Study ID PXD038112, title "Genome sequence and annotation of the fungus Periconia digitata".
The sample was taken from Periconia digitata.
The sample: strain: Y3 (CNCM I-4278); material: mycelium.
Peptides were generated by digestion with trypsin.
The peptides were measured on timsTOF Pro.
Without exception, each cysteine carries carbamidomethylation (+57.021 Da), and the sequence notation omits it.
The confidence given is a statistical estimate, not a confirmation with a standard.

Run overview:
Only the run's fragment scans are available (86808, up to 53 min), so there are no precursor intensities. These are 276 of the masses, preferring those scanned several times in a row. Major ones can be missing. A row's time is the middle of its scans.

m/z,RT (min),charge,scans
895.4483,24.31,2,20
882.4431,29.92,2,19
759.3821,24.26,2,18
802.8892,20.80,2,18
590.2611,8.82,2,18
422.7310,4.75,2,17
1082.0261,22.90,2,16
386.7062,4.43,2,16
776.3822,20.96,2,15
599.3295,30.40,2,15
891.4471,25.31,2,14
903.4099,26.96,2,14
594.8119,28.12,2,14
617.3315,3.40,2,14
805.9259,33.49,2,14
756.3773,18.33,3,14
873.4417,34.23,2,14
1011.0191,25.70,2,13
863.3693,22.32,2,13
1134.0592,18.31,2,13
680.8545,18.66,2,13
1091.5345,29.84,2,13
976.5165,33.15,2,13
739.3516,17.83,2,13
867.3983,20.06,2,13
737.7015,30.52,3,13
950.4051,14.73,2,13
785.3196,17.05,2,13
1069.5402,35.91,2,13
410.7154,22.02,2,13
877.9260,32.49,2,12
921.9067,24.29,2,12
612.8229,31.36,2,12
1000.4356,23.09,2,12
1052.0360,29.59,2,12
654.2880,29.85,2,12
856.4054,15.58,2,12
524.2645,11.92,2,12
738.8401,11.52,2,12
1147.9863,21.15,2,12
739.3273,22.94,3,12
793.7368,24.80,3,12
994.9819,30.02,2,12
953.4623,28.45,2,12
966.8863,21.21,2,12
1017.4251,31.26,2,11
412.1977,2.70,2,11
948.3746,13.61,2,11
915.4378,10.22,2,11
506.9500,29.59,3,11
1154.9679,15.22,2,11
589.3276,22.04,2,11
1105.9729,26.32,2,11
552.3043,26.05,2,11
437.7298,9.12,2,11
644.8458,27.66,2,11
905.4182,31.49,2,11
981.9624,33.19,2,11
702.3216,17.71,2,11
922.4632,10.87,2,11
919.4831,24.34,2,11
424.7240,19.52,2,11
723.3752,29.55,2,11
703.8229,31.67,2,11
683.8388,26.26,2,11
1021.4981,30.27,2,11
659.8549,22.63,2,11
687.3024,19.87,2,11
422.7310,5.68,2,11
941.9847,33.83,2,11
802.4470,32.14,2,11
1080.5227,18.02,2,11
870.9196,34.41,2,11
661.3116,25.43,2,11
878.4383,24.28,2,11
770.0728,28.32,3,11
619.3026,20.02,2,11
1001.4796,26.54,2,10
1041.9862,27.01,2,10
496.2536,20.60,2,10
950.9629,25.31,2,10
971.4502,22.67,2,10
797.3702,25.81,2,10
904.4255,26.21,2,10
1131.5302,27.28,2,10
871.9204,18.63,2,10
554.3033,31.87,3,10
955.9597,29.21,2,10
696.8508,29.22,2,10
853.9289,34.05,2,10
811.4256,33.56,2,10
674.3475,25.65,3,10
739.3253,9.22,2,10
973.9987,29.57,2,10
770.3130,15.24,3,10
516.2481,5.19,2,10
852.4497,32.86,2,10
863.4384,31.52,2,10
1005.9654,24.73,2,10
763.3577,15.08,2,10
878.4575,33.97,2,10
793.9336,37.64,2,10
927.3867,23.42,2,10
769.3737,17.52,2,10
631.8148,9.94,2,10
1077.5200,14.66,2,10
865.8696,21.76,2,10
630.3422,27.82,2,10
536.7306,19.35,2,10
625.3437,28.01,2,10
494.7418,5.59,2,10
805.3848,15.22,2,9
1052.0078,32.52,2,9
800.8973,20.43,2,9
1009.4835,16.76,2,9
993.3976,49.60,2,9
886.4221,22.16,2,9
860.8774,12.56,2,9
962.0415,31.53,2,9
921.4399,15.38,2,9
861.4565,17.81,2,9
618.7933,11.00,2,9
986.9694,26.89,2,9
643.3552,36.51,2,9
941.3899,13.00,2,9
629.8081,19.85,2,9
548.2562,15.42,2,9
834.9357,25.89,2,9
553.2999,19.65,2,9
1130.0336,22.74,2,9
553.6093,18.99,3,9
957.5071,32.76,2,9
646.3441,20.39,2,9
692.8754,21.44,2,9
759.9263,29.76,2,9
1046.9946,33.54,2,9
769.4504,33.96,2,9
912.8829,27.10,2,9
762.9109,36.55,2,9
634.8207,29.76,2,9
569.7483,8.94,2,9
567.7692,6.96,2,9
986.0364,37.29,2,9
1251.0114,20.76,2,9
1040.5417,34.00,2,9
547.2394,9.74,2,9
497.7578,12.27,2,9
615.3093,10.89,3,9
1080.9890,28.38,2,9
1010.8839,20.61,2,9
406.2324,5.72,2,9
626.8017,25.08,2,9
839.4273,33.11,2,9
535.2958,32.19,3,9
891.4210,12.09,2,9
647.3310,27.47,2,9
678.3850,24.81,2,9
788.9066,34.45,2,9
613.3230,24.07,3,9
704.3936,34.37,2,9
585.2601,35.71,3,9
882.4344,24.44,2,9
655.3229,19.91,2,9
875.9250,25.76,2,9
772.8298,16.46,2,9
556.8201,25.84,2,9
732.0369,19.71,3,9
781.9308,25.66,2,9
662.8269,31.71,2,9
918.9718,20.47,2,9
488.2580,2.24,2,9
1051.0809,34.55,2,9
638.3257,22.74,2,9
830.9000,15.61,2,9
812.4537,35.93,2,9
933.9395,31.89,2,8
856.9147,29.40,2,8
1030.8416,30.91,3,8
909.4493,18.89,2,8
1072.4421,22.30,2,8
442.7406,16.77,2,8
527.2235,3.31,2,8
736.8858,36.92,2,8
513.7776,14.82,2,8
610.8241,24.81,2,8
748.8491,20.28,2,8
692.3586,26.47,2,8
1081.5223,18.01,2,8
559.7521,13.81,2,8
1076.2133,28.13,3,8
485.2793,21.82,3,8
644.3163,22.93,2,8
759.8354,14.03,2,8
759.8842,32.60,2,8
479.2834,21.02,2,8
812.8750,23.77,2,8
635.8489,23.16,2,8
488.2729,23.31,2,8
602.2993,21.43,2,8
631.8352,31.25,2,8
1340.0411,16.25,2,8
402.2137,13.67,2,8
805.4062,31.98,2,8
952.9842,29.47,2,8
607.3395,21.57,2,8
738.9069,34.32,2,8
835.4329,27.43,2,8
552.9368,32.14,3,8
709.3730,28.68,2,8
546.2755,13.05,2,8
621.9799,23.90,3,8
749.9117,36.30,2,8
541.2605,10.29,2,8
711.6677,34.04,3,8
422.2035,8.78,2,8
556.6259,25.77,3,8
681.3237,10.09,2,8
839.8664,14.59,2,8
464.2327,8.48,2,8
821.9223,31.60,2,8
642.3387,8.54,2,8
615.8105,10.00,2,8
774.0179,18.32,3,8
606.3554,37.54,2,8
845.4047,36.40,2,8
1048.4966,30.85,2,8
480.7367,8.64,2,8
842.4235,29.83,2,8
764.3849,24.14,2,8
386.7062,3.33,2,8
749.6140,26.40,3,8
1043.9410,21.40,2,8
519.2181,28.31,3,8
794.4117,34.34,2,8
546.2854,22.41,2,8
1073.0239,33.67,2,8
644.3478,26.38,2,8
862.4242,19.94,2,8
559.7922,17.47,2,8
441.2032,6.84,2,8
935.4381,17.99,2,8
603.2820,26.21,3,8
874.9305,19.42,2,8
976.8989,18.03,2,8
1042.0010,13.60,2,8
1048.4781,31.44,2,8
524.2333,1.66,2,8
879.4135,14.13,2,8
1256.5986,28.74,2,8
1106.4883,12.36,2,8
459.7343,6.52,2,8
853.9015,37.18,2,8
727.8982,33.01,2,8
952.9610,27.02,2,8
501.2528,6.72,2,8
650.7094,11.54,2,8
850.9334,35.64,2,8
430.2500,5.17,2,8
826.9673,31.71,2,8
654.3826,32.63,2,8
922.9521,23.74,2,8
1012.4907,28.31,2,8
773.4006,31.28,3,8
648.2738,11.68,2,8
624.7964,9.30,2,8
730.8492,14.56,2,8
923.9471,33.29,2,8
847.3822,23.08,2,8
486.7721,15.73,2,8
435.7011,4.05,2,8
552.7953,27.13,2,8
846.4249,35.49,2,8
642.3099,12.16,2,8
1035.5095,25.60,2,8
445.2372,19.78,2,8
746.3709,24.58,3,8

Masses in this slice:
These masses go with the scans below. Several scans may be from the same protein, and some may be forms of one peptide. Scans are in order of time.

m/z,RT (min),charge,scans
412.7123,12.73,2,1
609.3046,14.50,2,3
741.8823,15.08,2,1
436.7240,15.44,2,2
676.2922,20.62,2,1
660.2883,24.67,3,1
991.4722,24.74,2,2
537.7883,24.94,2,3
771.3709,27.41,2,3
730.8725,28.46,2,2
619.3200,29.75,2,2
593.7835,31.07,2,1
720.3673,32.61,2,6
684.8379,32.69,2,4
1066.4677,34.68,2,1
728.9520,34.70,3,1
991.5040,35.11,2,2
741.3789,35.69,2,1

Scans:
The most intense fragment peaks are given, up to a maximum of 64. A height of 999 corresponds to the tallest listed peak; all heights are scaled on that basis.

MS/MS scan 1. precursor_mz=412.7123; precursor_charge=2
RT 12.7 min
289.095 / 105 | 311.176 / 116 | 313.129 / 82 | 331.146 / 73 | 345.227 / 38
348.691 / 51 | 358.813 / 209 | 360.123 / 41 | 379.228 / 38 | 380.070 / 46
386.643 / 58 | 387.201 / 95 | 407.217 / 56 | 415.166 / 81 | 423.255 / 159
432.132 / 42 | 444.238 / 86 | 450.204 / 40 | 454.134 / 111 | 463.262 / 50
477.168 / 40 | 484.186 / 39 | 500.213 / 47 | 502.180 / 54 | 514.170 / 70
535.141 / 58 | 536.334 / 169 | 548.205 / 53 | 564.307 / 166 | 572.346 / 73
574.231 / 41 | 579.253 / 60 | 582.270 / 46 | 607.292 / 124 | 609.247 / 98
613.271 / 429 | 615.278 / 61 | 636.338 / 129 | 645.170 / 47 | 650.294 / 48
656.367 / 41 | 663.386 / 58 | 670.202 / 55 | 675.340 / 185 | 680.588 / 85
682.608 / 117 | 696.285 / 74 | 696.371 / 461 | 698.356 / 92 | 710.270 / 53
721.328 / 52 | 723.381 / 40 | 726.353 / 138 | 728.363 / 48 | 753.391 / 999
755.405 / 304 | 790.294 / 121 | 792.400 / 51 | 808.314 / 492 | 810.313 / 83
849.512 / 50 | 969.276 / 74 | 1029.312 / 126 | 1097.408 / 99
Fragment annotation: 423.26 = y3 +LYK; 536.33 = y4 +I; 696.37 = y5 +C; 348.69 = y5(2+); 753.39 = y6 +G; 289.10 = b3 +AGC; 387.20 = internal CIL
Possible peptides: {"AGCILYK": "45%"}
Protein: NAD-specific glutamate dehydrogenase (PDIGIT_LOCUS8272, A0A9W4XKQ0), if the peptide is right

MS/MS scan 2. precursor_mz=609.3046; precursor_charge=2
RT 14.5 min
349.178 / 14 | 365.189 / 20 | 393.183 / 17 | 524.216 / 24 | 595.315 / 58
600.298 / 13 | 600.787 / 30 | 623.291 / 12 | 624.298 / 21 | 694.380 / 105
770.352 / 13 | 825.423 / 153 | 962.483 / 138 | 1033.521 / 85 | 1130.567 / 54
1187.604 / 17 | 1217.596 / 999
Fragment annotation: 349.18 = y3 +SSR; 595.32 = y5 +FV; 694.38 = y6 +V; 825.42 = y7 +M; 962.48 = y8 +H; 1033.52 = y9 +A; 1130.57 = y10 +P; 393.18 = b4; 524.22 = b5 +M; 623.29 = b6 +V; 770.35 = b7 +F; 365.19 = a4; 600.30 = parent-18(2+); 600.79 = parent-17(2+); 1217.60 = parent
Possible peptides: {"SPAHMVFVSSR": "99%"}
Protein: Uncharacterized protein (PDIGIT_LOCUS2445, A0A9W4U3W4)

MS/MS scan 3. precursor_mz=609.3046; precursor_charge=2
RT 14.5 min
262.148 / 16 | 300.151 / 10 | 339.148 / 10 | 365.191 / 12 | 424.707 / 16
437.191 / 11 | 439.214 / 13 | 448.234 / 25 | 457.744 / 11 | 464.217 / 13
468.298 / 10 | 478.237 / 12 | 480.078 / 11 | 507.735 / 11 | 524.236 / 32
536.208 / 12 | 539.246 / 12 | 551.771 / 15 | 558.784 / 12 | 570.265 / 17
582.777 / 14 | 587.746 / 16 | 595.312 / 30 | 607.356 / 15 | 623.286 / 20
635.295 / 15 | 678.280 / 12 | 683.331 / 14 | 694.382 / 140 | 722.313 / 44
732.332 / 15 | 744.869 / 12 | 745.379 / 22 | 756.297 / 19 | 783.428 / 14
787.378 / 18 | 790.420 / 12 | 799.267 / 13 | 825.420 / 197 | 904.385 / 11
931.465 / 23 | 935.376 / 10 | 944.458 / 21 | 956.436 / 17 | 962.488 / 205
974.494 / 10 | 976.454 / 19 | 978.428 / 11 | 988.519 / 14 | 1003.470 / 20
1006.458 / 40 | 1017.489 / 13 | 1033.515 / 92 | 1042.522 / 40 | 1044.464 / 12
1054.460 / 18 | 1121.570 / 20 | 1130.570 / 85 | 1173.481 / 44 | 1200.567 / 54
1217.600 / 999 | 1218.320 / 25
Same precursor as scan 2 and at about the same time. Shared peaks include scan 2's b6, y5, y6, y7, y8, y9 and y10.
Fragment annotation: 262.15 = y2 +SR; 595.31 = y5 +FVS; 694.38 = y6 +V; 825.42 = y7 +M; 962.49 = y8 +H; 1033.52 = y9 +A; 1130.57 = y10 +P; 623.29 = b6; 944.46 = y8-18; 1217.60 = parent; 437.19 = internal PAHM; 683.33 = internal PAHMVF
Possible peptides: {"SPAHMVFVSSR": "99%"}
Protein: Uncharacterized protein (PDIGIT_LOCUS2445, A0A9W4U3W4)

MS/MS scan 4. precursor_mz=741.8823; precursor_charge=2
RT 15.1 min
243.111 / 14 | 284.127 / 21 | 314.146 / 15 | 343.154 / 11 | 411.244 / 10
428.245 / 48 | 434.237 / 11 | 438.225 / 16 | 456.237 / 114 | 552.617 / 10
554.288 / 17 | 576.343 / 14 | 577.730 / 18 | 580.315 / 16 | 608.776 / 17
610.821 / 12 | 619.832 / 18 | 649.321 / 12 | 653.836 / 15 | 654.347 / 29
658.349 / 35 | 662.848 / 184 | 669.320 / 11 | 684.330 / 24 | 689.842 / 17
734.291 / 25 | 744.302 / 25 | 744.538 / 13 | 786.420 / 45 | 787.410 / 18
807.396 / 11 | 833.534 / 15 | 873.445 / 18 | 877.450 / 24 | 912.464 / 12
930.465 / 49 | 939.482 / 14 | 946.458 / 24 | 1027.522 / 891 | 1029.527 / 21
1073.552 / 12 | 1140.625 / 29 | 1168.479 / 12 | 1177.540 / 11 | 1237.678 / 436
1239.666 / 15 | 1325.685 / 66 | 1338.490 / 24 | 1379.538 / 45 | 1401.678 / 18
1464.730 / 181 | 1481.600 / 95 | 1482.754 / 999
Fragment annotation: 658.35 = y5; 786.42 = y6 +Q; 873.45 = y7 +S; 930.47 = y8 +G; 1027.52 = y9 +P; 1140.63 = y10 +L; 1237.68 = y11 +P; 662.85 = y12(2+) +S; 343.15 = b4; 456.24 = b5 +L; 912.46 = y8-18; 610.82 = y11-17(2+); 653.84 = y12-18(2+); 654.35 = y12-17(2+); 689.84 = y13-17(2+); 438.23 = b5-18; 807.40 = b9-18; 1177.54 = b12-18; 428.25 = a5; 1482.75 = parent
Possible peptides: {"SASPLPGSQNQQLR": "99%"}
Protein: NAD-specific glutamate dehydrogenase (PDIGIT_LOCUS8272, A0A9W4XKQ0)

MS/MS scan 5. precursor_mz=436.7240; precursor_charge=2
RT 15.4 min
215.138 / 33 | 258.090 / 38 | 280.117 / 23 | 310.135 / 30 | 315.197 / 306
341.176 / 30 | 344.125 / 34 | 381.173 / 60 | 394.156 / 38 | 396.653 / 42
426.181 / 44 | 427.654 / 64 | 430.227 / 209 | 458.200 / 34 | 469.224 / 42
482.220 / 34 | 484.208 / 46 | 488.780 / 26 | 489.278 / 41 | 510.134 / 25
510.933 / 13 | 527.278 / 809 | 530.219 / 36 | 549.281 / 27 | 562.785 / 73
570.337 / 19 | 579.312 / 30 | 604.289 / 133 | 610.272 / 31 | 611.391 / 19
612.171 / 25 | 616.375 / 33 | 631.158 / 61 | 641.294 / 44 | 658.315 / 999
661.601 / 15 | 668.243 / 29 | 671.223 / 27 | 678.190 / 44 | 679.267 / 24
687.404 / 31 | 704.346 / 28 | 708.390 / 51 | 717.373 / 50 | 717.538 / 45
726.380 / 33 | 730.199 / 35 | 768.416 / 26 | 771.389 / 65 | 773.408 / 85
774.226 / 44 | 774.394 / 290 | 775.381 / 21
Fragment annotation: 315.20 = y3 +PAK; 430.23 = y4 +D; 527.28 = y5 +P; 658.32 = y6 +M; 771.39 = y7 +L; 215.14 = b2 +TL; 641.29 = y6-17; 310.14 = internal PDP; 344.13 = internal MPD; 381.17 = internal PDPA
Possible peptides: {"TLMPDPAK": "95%"}
Protein: Uncharacterized protein (PDIGIT_LOCUS2445, A0A9W4U3W4)

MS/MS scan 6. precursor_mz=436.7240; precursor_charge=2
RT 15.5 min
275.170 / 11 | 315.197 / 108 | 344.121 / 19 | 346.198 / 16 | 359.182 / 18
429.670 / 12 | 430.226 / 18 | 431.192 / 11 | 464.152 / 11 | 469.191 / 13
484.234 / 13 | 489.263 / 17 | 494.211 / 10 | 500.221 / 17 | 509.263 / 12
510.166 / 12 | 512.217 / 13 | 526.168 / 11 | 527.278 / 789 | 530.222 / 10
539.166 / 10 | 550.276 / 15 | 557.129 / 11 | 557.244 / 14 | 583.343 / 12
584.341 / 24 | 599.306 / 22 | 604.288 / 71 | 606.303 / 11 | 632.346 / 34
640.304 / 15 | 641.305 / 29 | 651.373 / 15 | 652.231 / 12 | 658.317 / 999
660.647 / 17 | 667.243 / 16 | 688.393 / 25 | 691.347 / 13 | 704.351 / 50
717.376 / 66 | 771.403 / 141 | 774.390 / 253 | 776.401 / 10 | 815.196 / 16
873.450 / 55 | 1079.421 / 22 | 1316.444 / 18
The same precursor as scan 5 and at about the same time. The peaks in common include that scan's y3, y4, y5, y6 and y7.
Fragment annotation: 315.20 = y3 +PAK; 430.23 = y4 +D; 527.28 = y5 +P; 658.32 = y6 +M; 771.40 = y7 +L; 509.26 = y5-18; 640.30 = y6-18
Possible peptides: {"TLMPDPAK": "99%"}
Protein: Uncharacterized protein (PDIGIT_LOCUS2445, A0A9W4U3W4)

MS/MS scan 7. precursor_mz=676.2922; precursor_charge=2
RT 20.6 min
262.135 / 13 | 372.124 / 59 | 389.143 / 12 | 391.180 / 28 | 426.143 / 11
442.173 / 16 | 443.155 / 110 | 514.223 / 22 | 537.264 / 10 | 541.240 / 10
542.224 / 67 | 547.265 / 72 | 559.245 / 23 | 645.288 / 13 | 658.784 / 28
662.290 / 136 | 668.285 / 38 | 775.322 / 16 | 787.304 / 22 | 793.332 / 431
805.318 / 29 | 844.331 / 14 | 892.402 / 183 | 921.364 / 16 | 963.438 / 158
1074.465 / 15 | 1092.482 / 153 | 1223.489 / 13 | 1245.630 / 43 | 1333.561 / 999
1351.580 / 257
Fragment annotation: 262.14 = y2 +DK; 391.18 = y3 +E; 547.27 = y5 +GV; 662.29 = y6 +D; 793.33 = y7 +M; 892.40 = y8 +V; 963.44 = y9 +A; 1092.48 = y10 +E; 389.14 = b3 +QME; 559.25 = b5 +AV; 805.32 = b7 +MD; 775.32 = y7-18; 1074.47 = y10-18; 372.12 = b3-17; 442.17 = b4-18; 443.16 = b4-17; 541.24 = b5-18; 542.22 = b5-17; 787.30 = b7-18; 844.33 = b8-18; 1351.58 = parent
Possible peptides: {"QMEAVMDGVEDK": "99%"}
Protein: NAD-specific glutamate dehydrogenase (PDIGIT_LOCUS8272, A0A9W4XKQ0)

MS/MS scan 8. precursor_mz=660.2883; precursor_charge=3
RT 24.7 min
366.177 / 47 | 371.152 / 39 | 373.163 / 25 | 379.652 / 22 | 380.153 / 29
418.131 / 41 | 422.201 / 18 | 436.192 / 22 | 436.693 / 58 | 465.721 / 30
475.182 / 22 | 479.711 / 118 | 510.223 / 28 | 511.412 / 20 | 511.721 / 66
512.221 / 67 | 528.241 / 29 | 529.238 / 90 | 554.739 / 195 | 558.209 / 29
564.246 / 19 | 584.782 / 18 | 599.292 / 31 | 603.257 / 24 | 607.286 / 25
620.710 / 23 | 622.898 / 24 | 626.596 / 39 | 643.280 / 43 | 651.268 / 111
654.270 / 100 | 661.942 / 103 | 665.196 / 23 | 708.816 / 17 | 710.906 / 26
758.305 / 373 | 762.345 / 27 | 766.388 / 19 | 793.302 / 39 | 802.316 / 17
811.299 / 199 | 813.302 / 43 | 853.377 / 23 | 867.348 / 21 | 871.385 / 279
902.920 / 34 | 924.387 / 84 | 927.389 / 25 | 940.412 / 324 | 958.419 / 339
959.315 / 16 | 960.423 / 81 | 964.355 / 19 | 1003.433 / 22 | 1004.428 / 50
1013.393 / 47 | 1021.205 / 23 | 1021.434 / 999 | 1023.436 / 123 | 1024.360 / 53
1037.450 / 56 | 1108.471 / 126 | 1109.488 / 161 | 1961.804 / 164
Fragment annotation: 564.25 = y4; 651.27 = y5 +S; 811.30 = y6 +C; 924.39 = y7 +L; 1021.43 = y8 +P; 1108.47 = y9 +S; 554.74 = y9(2+); 366.18 = b3 +DHL; 529.24 = b4 +Y; 643.28 = b5 +N; 758.31 = b6 +D; 379.65 = b6(2+); 871.39 = b7 +I; 436.19 = b7(2+); 958.42 = b8 +S; 479.71 = b8(2+); 528.24 = b9(2+) +P; 584.78 = b10(2+) +L; 793.30 = y6-18; 1003.43 = y8-18; 853.38 = b7-18; 940.41 = b8-18; 1037.45 = b9-18
Possible peptides: {"DHLYNDISPLCSCQEK": "99%"}
Protein: Uncharacterized protein (PDIGIT_LOCUS2445, A0A9W4U3W4)

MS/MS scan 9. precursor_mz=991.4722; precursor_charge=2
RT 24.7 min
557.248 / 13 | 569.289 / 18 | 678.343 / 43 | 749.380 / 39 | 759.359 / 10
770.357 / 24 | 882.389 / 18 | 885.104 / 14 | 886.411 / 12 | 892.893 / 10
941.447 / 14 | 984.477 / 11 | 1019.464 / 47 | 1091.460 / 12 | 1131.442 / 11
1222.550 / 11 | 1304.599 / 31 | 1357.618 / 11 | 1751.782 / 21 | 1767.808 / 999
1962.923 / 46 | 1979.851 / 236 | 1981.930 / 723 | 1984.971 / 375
Fragment annotation: 678.34 = y6; 749.38 = y7 +A; 1767.81 = y18; 569.29 = b5; 770.36 = b8 +GSG; 1304.60 = b14; 1981.93 = parent
Possible peptides: {"TIPQEGSGGSGYVAPTFEGK": "90%"}
Protein: NAD-specific glutamate dehydrogenase (PDIGIT_LOCUS8272, A0A9W4XKQ0)

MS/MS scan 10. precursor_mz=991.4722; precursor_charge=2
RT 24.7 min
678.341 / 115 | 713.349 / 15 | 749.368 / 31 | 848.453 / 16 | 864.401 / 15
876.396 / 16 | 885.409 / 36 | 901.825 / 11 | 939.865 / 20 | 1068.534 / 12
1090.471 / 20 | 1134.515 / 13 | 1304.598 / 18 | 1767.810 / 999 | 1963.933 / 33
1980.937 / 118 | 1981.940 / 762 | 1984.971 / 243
The same precursor as scan 9 and at about the same time. Shared peaks include that scan's b14, y6, y7 and y18.
Fragment annotation: 678.34 = y6; 749.37 = y7 +A; 848.45 = y8 +V; 1068.53 = y10 +GY; 1767.81 = y18; 713.35 = b7; 1134.52 = b12; 1304.60 = b14 +VA; 1981.94 = parent
Possible peptides: {"TIPQEGSGGSGYVAPTFEGK": "90%"}
Protein: NAD-specific glutamate dehydrogenase (PDIGIT_LOCUS8272, A0A9W4XKQ0)

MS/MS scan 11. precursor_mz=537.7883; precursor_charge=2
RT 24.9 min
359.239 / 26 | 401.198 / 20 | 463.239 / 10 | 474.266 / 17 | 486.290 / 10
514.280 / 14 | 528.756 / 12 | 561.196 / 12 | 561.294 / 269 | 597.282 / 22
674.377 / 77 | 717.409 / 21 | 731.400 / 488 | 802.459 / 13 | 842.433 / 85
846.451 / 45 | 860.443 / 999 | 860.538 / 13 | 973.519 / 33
Fragment annotation: 359.24 = y3 +LAR; 474.27 = y4 +D; 561.29 = y5 +S; 674.38 = y6 +I; 731.40 = y7 +G; 860.44 = y8 +E; 973.52 = y9 +I; 401.20 = b4; 514.28 = b5 +I; 842.43 = y8-18; 486.29 = a5
Possible peptides: {"TIEGISDLAR": "99%"}
Protein: Uncharacterized protein (PDIGIT_LOCUS2445, A0A9W4U3W4)

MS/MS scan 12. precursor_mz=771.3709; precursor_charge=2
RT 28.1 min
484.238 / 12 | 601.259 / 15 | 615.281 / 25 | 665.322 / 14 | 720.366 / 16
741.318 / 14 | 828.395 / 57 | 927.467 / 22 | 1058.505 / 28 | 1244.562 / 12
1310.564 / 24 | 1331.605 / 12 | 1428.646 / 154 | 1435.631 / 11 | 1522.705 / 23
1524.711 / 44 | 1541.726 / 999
Fragment annotation: 828.40 = y7; 927.47 = y8 +V; 1058.51 = y9 +M; 1244.56 = y11 +GE; 1331.61 = y12 +S; 1428.65 = y13 +P; 484.24 = b5; 615.28 = b6 +M; 1541.73 = parent; 601.26 = internal PSGEMV
Possible peptides: {"LPSGEMVYNGTAFR": "90%"}
Protein: NAD-specific glutamate dehydrogenase (PDIGIT_LOCUS8272, A0A9W4XKQ0)

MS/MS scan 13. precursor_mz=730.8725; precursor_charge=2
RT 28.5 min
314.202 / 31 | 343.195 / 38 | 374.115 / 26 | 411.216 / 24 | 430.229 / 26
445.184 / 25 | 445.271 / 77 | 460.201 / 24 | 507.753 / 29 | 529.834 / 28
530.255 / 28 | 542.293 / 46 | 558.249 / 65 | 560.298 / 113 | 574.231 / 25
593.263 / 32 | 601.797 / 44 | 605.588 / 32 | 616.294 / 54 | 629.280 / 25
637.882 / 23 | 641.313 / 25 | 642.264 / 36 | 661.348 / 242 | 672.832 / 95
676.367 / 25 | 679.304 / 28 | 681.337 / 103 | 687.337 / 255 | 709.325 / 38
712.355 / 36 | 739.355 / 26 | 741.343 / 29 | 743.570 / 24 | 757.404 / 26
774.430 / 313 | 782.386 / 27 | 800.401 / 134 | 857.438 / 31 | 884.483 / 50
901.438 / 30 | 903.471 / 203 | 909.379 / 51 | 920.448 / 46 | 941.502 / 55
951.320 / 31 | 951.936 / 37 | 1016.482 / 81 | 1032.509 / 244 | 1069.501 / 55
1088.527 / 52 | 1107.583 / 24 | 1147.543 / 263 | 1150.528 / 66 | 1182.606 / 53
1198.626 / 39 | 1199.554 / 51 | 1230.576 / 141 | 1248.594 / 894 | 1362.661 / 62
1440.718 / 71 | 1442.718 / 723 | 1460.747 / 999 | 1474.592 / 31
Fragment annotation: 445.27 = y4; 560.30 = y5 +D; 661.35 = y6 +T; 774.43 = y7 +L; 903.47 = y8 +E; 1032.51 = y9 +E; 1147.54 = y10 +D; 1248.59 = y11 +T; 681.34 = y12(2+) +L; 314.20 = b3 +VLT; 800.40 = b7; 901.44 = b8 +T; 1016.48 = b9 +D; 542.29 = y5-18; 757.40 = y7-17; 507.75 = y9-18(2+); 1230.58 = y11-18; 616.29 = y11-17(2+); 672.83 = y12-17(2+); 411.22 = b4-18; 782.39 = b7-18; 1069.50 = b10-18; 1182.61 = b11-18; 374.12 = internal DEE
Possible peptides: {"VLTDEELTDAINK": "99%"}
Protein: NAD-specific glutamate dehydrogenase (PDIGIT_LOCUS8272, A0A9W4XKQ0)

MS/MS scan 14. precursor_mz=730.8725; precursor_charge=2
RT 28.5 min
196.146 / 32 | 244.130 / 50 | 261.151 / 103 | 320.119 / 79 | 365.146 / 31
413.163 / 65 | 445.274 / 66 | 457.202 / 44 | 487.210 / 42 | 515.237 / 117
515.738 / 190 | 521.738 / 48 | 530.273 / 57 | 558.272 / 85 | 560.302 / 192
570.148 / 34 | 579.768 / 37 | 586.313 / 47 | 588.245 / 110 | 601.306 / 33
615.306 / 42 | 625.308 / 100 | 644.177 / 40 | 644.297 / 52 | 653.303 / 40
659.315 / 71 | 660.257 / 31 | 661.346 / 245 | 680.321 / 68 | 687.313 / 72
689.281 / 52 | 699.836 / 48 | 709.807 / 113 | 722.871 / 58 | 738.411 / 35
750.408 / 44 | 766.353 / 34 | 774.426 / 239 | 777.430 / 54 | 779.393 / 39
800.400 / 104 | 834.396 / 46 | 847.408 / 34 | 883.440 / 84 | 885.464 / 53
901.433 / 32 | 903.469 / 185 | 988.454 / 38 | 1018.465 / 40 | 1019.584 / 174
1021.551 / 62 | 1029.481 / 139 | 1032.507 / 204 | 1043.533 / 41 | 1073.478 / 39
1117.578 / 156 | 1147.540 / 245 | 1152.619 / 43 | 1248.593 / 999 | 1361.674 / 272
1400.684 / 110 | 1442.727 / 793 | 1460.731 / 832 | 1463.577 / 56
The same precursor as scan 13 and at about the same time. The peaks in common include that scan's y4, y5, y6, y7, y8, y9, y10 and y11.
Fragment annotation: 261.15 = y2 +NK; 445.27 = y4 +AI; 560.30 = y5 +D; 661.35 = y6 +T; 774.43 = y7 +L; 903.47 = y8 +E; 1032.51 = y9 +E; 1147.54 = y10 +D; 1248.59 = y11 +T; 1361.67 = y12 +L; 558.27 = b5; 687.31 = b6 +E; 800.40 = b7 +L; 901.43 = b8 +T; 244.13 = y2-17; 885.46 = y8-18; 883.44 = b8-18; 659.32 = a6; 1460.73 = parent
Possible peptides: {"VLTDEELTDAINK": "99%"}
Protein: NAD-specific glutamate dehydrogenase (PDIGIT_LOCUS8272, A0A9W4XKQ0)

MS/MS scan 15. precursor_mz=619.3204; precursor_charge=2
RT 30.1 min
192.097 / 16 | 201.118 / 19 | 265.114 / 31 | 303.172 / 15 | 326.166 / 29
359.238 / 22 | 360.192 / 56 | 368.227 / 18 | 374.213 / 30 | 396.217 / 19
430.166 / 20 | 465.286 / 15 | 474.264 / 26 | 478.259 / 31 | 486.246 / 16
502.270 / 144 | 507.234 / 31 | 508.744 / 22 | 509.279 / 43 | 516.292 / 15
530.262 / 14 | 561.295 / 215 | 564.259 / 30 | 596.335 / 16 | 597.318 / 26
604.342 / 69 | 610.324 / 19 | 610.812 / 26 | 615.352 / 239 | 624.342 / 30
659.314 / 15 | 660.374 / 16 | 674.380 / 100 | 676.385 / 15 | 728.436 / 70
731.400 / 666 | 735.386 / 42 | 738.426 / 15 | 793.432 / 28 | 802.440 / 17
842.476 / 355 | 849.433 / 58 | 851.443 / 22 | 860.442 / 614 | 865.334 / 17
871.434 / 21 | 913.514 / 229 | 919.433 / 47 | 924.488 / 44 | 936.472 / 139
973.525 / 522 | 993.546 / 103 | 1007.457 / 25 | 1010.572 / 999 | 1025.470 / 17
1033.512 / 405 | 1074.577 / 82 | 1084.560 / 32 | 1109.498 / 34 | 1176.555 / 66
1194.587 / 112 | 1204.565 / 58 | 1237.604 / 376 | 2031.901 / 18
Relative to scan 11, this peptide measures about 163.06 Da heavier. Shared peaks include scan 11's y3, y4, y5, y6, y7, y8 and y9. Moved by the same mass: scan 11's b4 to 564.26 (b5 here).
Fragment annotation: 359.24 = y3 +LAR; 474.26 = y4 +D; 561.30 = y5 +S; 674.38 = y6 +I; 731.40 = y7 +G; 860.44 = y8 +E; 973.53 = y9 +I; 1074.58 = y10 +T; 265.11 = b2 +YT; 564.26 = b5 +IEG; 478.26 = y9-18(2+); 360.19 = b3-18; 610.81 = parent-17(2+)
Possible peptides: {"YTIEGISDLAR": "99%"}
Protein: Uncharacterized protein (PDIGIT_LOCUS2445, A0A9W4U3W4)

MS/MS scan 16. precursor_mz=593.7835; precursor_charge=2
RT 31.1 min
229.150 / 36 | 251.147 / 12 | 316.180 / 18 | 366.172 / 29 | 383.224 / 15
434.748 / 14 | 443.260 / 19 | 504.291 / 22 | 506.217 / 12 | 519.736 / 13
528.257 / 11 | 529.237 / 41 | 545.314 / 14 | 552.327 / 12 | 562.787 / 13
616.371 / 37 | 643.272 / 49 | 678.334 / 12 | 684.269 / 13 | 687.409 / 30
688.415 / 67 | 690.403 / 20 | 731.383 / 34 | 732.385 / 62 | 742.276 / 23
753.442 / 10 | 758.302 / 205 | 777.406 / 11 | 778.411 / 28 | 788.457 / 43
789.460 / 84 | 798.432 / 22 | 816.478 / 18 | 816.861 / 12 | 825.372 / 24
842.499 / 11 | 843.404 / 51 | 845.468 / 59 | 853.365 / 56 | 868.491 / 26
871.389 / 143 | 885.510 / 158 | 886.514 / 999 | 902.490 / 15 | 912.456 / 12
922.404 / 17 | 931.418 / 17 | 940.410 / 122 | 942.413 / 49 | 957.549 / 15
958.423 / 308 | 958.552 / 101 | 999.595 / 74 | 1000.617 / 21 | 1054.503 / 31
Relative to scan 8, the neutral mass is about 792.29 Da lighter. Recurring here: that scan's b3, b4, b5, b6, b7 and b8. Moved by the same mass: that scan's y8 to 229.15 (y2 here), y9 to 316.18 (y3 here).
Fragment annotation: 229.15 = y2 +PL; 316.18 = y3 +S; 366.17 = b3 +DHL; 529.24 = b4 +Y; 643.27 = b5 +N; 758.30 = b6 +D; 871.39 = b7 +I; 958.42 = b8 +S; 1054.50 = y9-17; 853.37 = b7-18; 940.41 = b8-18; 519.74 = b9-17(2+); 506.22 = internal LYND
Possible peptides: {"DHLYNDISPL": "99%"}
Protein: Uncharacterized protein (PDIGIT_LOCUS2445, A0A9W4U3W4)

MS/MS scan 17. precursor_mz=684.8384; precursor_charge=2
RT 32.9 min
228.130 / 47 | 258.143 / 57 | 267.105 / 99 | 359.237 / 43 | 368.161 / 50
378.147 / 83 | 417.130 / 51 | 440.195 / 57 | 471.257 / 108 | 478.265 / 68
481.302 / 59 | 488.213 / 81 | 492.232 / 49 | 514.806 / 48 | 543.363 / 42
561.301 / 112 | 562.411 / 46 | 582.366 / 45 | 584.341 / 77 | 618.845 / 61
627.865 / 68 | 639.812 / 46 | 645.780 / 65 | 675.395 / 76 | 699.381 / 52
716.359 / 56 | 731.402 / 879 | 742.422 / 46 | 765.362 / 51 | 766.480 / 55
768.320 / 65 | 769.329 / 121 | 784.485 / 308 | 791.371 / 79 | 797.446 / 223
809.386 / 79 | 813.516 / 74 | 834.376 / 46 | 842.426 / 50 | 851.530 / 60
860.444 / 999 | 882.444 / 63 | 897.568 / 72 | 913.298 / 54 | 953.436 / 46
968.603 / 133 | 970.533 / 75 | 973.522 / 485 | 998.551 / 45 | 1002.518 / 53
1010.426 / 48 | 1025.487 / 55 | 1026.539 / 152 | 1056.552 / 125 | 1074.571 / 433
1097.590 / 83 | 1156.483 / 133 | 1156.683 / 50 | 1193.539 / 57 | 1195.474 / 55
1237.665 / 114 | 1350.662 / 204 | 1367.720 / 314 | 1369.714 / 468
Compared with scan 15, the neutral mass is about 131.04 Da heavier. Recurring here: that scan's y3, y5, y7, y8, y9 and y10.
Fragment annotation: 359.24 = y3 +LAR; 561.30 = y5 +SD; 731.40 = y7 +GI; 860.44 = y8 +E; 973.52 = y9 +I; 1074.57 = y10 +T; 1237.67 = y11 +Y; 842.43 = y8-18; 478.27 = y9-18(2+); 1056.55 = y10-18; 378.15 = b3-18; 368.16 = a3; 258.14 = internal GIS
Possible peptides: {"MYTIEGISDLAR": "99%"}
Protein: Uncharacterized protein (PDIGIT_LOCUS2445, A0A9W4U3W4)

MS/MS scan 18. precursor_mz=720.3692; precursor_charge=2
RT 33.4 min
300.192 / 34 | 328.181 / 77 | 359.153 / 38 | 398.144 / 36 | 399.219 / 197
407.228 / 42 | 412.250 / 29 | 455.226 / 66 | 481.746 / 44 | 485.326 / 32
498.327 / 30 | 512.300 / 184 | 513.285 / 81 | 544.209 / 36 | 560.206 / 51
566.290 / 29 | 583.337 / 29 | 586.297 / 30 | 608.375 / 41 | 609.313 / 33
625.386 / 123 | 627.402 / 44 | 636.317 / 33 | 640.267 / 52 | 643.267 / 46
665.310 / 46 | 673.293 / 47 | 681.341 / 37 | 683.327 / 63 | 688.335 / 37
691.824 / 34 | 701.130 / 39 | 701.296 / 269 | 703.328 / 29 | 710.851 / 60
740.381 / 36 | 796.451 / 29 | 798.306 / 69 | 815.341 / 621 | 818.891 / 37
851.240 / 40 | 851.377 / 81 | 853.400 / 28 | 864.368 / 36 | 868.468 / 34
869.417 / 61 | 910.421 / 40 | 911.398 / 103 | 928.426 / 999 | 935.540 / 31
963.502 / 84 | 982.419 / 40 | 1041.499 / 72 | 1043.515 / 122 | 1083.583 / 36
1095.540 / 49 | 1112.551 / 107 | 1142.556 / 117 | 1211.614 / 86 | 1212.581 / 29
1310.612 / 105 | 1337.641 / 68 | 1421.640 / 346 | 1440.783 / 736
Fragment annotation: 701.30 = y7; 815.34 = y8 +N; 928.43 = y9 +L; 1041.50 = y10 +I; 1112.55 = y11 +A; 1211.61 = y12 +V; 328.18 = b3 +LDV; 399.22 = b4 +A; 512.30 = b5 +I; 625.39 = b6 +L; 796.45 = b8 +NG; 1083.58 = b11 +GMV; 798.31 = y8-17; 910.42 = y9-18; 911.40 = y9-17; 1095.54 = y11-17; 300.19 = a3; 412.25 = internal AILN
Possible peptides: {"LDVAILNGGMVNSH": "99%"}
Protein: Uncharacterized protein (PDIGIT_LOCUS2445, A0A9W4U3W4)

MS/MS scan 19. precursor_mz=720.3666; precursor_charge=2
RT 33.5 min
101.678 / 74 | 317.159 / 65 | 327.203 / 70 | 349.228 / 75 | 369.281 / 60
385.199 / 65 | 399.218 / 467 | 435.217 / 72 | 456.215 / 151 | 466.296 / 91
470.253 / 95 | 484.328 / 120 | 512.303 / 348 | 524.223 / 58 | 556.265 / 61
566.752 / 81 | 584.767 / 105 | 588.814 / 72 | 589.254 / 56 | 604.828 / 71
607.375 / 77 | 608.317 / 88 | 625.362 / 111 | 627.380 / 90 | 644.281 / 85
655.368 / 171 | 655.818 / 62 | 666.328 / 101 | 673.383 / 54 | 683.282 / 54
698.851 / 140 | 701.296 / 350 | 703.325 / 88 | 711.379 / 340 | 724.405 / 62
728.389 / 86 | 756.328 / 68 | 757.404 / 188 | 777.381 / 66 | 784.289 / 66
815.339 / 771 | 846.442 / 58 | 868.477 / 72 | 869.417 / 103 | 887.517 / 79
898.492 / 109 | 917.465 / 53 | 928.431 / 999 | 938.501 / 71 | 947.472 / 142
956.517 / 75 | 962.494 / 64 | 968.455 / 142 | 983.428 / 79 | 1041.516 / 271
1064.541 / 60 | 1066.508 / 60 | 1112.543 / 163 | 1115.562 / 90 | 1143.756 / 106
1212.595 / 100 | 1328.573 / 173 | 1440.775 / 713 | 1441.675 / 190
Same precursor as scan 18 and at about the same time. Recurring here: that scan's b4, b5, y7, y8, y9, y10 and y11.
Fragment annotation: 456.22 = y4; 644.28 = y6 +GM; 701.30 = y7 +G; 815.34 = y8 +N; 928.43 = y9 +L; 1041.52 = y10 +I; 1112.54 = y11 +A; 399.22 = b4; 512.30 = b5 +I; 683.28 = y7-18; 607.38 = b6-18
Possible peptides: {"LDVAILNGGMVNSH": "99%"}
Protein: Uncharacterized protein (PDIGIT_LOCUS2445, A0A9W4U3W4)

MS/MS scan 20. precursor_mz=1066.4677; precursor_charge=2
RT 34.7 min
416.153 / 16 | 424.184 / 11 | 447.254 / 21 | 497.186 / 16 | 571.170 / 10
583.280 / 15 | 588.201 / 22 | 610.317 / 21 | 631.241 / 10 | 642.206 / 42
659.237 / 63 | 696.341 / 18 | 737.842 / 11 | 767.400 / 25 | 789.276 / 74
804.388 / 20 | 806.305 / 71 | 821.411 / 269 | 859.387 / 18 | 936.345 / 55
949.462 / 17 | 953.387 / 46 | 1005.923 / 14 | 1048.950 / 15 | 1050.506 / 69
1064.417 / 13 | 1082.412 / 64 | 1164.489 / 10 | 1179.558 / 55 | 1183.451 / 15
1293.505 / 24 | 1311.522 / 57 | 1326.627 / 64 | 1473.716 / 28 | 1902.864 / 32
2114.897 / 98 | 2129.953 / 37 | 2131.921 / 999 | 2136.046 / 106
Fragment annotation: 447.25 = y4; 610.32 = y5 +Y; 821.41 = y7 +PN; 949.46 = y8 +Q; 1050.51 = y9 +T; 1179.56 = y10 +E; 1326.63 = y11 +F; 1473.72 = y12 +F; 1902.86 = y16; 416.15 = b3 +DNW; 588.20 = b5 +DG; 659.24 = b6 +A; 806.31 = b7 +F; 953.39 = b8 +F; 1082.41 = b9 +E; 1183.45 = b10 +T; 1311.52 = b11 +Q; 804.39 = y7-17; 571.17 = b5-17; 642.21 = b6-17; 789.28 = b7-17; 936.35 = b8-17; 1064.42 = b9-18; 1293.51 = b11-18; 631.24 = a6; 2131.92 = parent; 424.18 = internal FFE
Possible peptides: {"DNWDGAFFETQPNYNVSK": "99%"}
Protein: Uncharacterized protein (PDIGIT_LOCUS2445, A0A9W4U3W4)

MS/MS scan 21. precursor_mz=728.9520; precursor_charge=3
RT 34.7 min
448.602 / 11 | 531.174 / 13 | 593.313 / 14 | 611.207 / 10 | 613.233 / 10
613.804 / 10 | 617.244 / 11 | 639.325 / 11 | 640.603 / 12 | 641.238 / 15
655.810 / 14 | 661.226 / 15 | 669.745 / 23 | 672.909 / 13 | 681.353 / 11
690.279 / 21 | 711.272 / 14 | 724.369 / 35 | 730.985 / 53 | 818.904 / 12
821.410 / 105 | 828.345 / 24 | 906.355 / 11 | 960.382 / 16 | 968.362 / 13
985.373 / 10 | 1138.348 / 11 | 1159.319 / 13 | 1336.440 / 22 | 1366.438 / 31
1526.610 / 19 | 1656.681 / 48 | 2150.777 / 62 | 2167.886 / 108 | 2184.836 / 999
Fragment annotation: 724.37 = y6; 821.41 = y7 +P; 690.28 = y11(2+); 1526.61 = y12 +F; 531.17 = b4; 641.24 = b6-18; 2184.84 = parent
Possible peptides: {"DNWDGAFFETQPNYNVSK + an iron(III) ion in place of three protons (+52.911 Da) (site open)": "40%"}
Protein: Uncharacterized protein (PDIGIT_LOCUS2445, A0A9W4U3W4), if the peptide is right

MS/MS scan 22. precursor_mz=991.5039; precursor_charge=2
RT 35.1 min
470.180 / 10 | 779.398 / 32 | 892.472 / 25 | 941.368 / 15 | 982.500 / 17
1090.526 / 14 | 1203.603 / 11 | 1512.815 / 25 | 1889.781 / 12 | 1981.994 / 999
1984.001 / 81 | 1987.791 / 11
Fragment annotation: 1090.53 = y10; 1203.60 = y11 +I; 1512.82 = y14 +PLV; 470.18 = b5; 779.40 = b8 +PLV; 892.47 = b9 +I; 982.50 = parent-18(2+); 1981.99 = parent
Possible peptides: {"APDGEPLVIVNSVCPGMVK": "60%"}
Protein: Uncharacterized protein (PDIGIT_LOCUS2445, A0A9W4U3W4), if the peptide is right

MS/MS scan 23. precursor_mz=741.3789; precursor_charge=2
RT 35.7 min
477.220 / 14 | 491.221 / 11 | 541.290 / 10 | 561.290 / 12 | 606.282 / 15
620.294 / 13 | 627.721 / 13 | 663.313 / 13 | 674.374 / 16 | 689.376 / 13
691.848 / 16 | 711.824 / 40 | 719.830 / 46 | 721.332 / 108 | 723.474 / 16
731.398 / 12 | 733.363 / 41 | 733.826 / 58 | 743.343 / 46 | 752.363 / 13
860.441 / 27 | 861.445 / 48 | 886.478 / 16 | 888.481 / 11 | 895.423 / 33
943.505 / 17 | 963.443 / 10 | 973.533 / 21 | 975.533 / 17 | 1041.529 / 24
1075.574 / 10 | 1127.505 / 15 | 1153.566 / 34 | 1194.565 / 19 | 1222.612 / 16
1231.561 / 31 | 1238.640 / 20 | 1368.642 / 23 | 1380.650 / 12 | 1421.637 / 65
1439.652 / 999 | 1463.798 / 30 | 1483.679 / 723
Compared with scan 17, the neutral mass is about 113.08 Da heavier. The peaks in common include that scan's y5, y7, y8 and y9.
Fragment annotation: 561.29 = y5; 674.37 = y6 +I; 731.40 = y7 +G; 860.44 = y8 +E; 973.53 = y9 +I; 491.22 = b4-18; 733.36 = b6-18
Possible peptides: {"LMYTIEGISDLAR": "85%"}
Protein: Uncharacterized protein (PDIGIT_LOCUS2445, A0A9W4U3W4)

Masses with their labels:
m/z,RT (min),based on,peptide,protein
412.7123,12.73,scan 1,AGCILYK (only a guess),"NAD-specific glutamate dehydrogenase (A0A9W4XKQ0), if the peptide is right"
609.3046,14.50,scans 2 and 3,SPAHMVFVSSR,Uncharacterized protein (A0A9W4U3W4)
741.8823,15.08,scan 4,SASPLPGSQNQQLR,NAD-specific glutamate dehydrogenase (A0A9W4XKQ0)
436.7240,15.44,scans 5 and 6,TLMPDPAK,Uncharacterized protein (A0A9W4U3W4)
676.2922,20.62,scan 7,QMEAVMDGVEDK,NAD-specific glutamate dehydrogenase (A0A9W4XKQ0)
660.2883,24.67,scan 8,DHLYNDISPLCSCQEK,Uncharacterized protein (A0A9W4U3W4)
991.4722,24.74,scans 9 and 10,TIPQEGSGGSGYVAPTFEGK,NAD-specific glutamate dehydrogenase (A0A9W4XKQ0)
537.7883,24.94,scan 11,TIEGISDLAR,Uncharacterized protein (A0A9W4U3W4)
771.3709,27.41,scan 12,LPSGEMVYNGTAFR,NAD-specific glutamate dehydrogenase (A0A9W4XKQ0)
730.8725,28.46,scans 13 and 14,VLTDEELTDAINK,NAD-specific glutamate dehydrogenase (A0A9W4XKQ0)
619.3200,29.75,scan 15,YTIEGISDLAR,Uncharacterized protein (A0A9W4U3W4)
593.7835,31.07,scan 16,DHLYNDISPL,Uncharacterized protein (A0A9W4U3W4)
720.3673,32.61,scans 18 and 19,LDVAILNGGMVNSH,Uncharacterized protein (A0A9W4U3W4)
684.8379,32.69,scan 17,MYTIEGISDLAR,Uncharacterized protein (A0A9W4U3W4)
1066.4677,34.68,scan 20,DNWDGAFFETQPNYNVSK,Uncharacterized protein (A0A9W4U3W4)
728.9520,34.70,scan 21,DNWDGAFFETQPNYNVSK with an iron(III) ion in place of three protons (+52.911 Da); the site is not settled (only a guess),"Uncharacterized protein (A0A9W4U3W4), if the peptide is right"
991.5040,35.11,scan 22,APDGEPLVIVNSVCPGMVK (uncertain),"Uncharacterized protein (A0A9W4U3W4), if the peptide is right"
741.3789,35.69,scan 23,LMYTIEGISDLAR,Uncharacterized protein (A0A9W4U3W4)

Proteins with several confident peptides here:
- Scans 2, 3, 5, 6, 8, 11, 15, 16, 17, 18, 19, 20 and 23: 10 peptides of Uncharacterized protein (PDIGIT_LOCUS2445, A0A9W4U3W4). These scans cover residues 103-124, 163-189, 201-218 and 221-233 of its 359 residues. Scans 21 and 22 may belong here too.
- Scans 4, 7, 9, 10, 12, 13 and 14: 5 peptides of NAD-specific glutamate dehydrogenase (PDIGIT_LOCUS8272, A0A9W4XKQ0). These scans cover residues 47-66, 69-80, 191-204, 469-481 and 801-814 of its 1057 residues. Scan 1 may belong here too.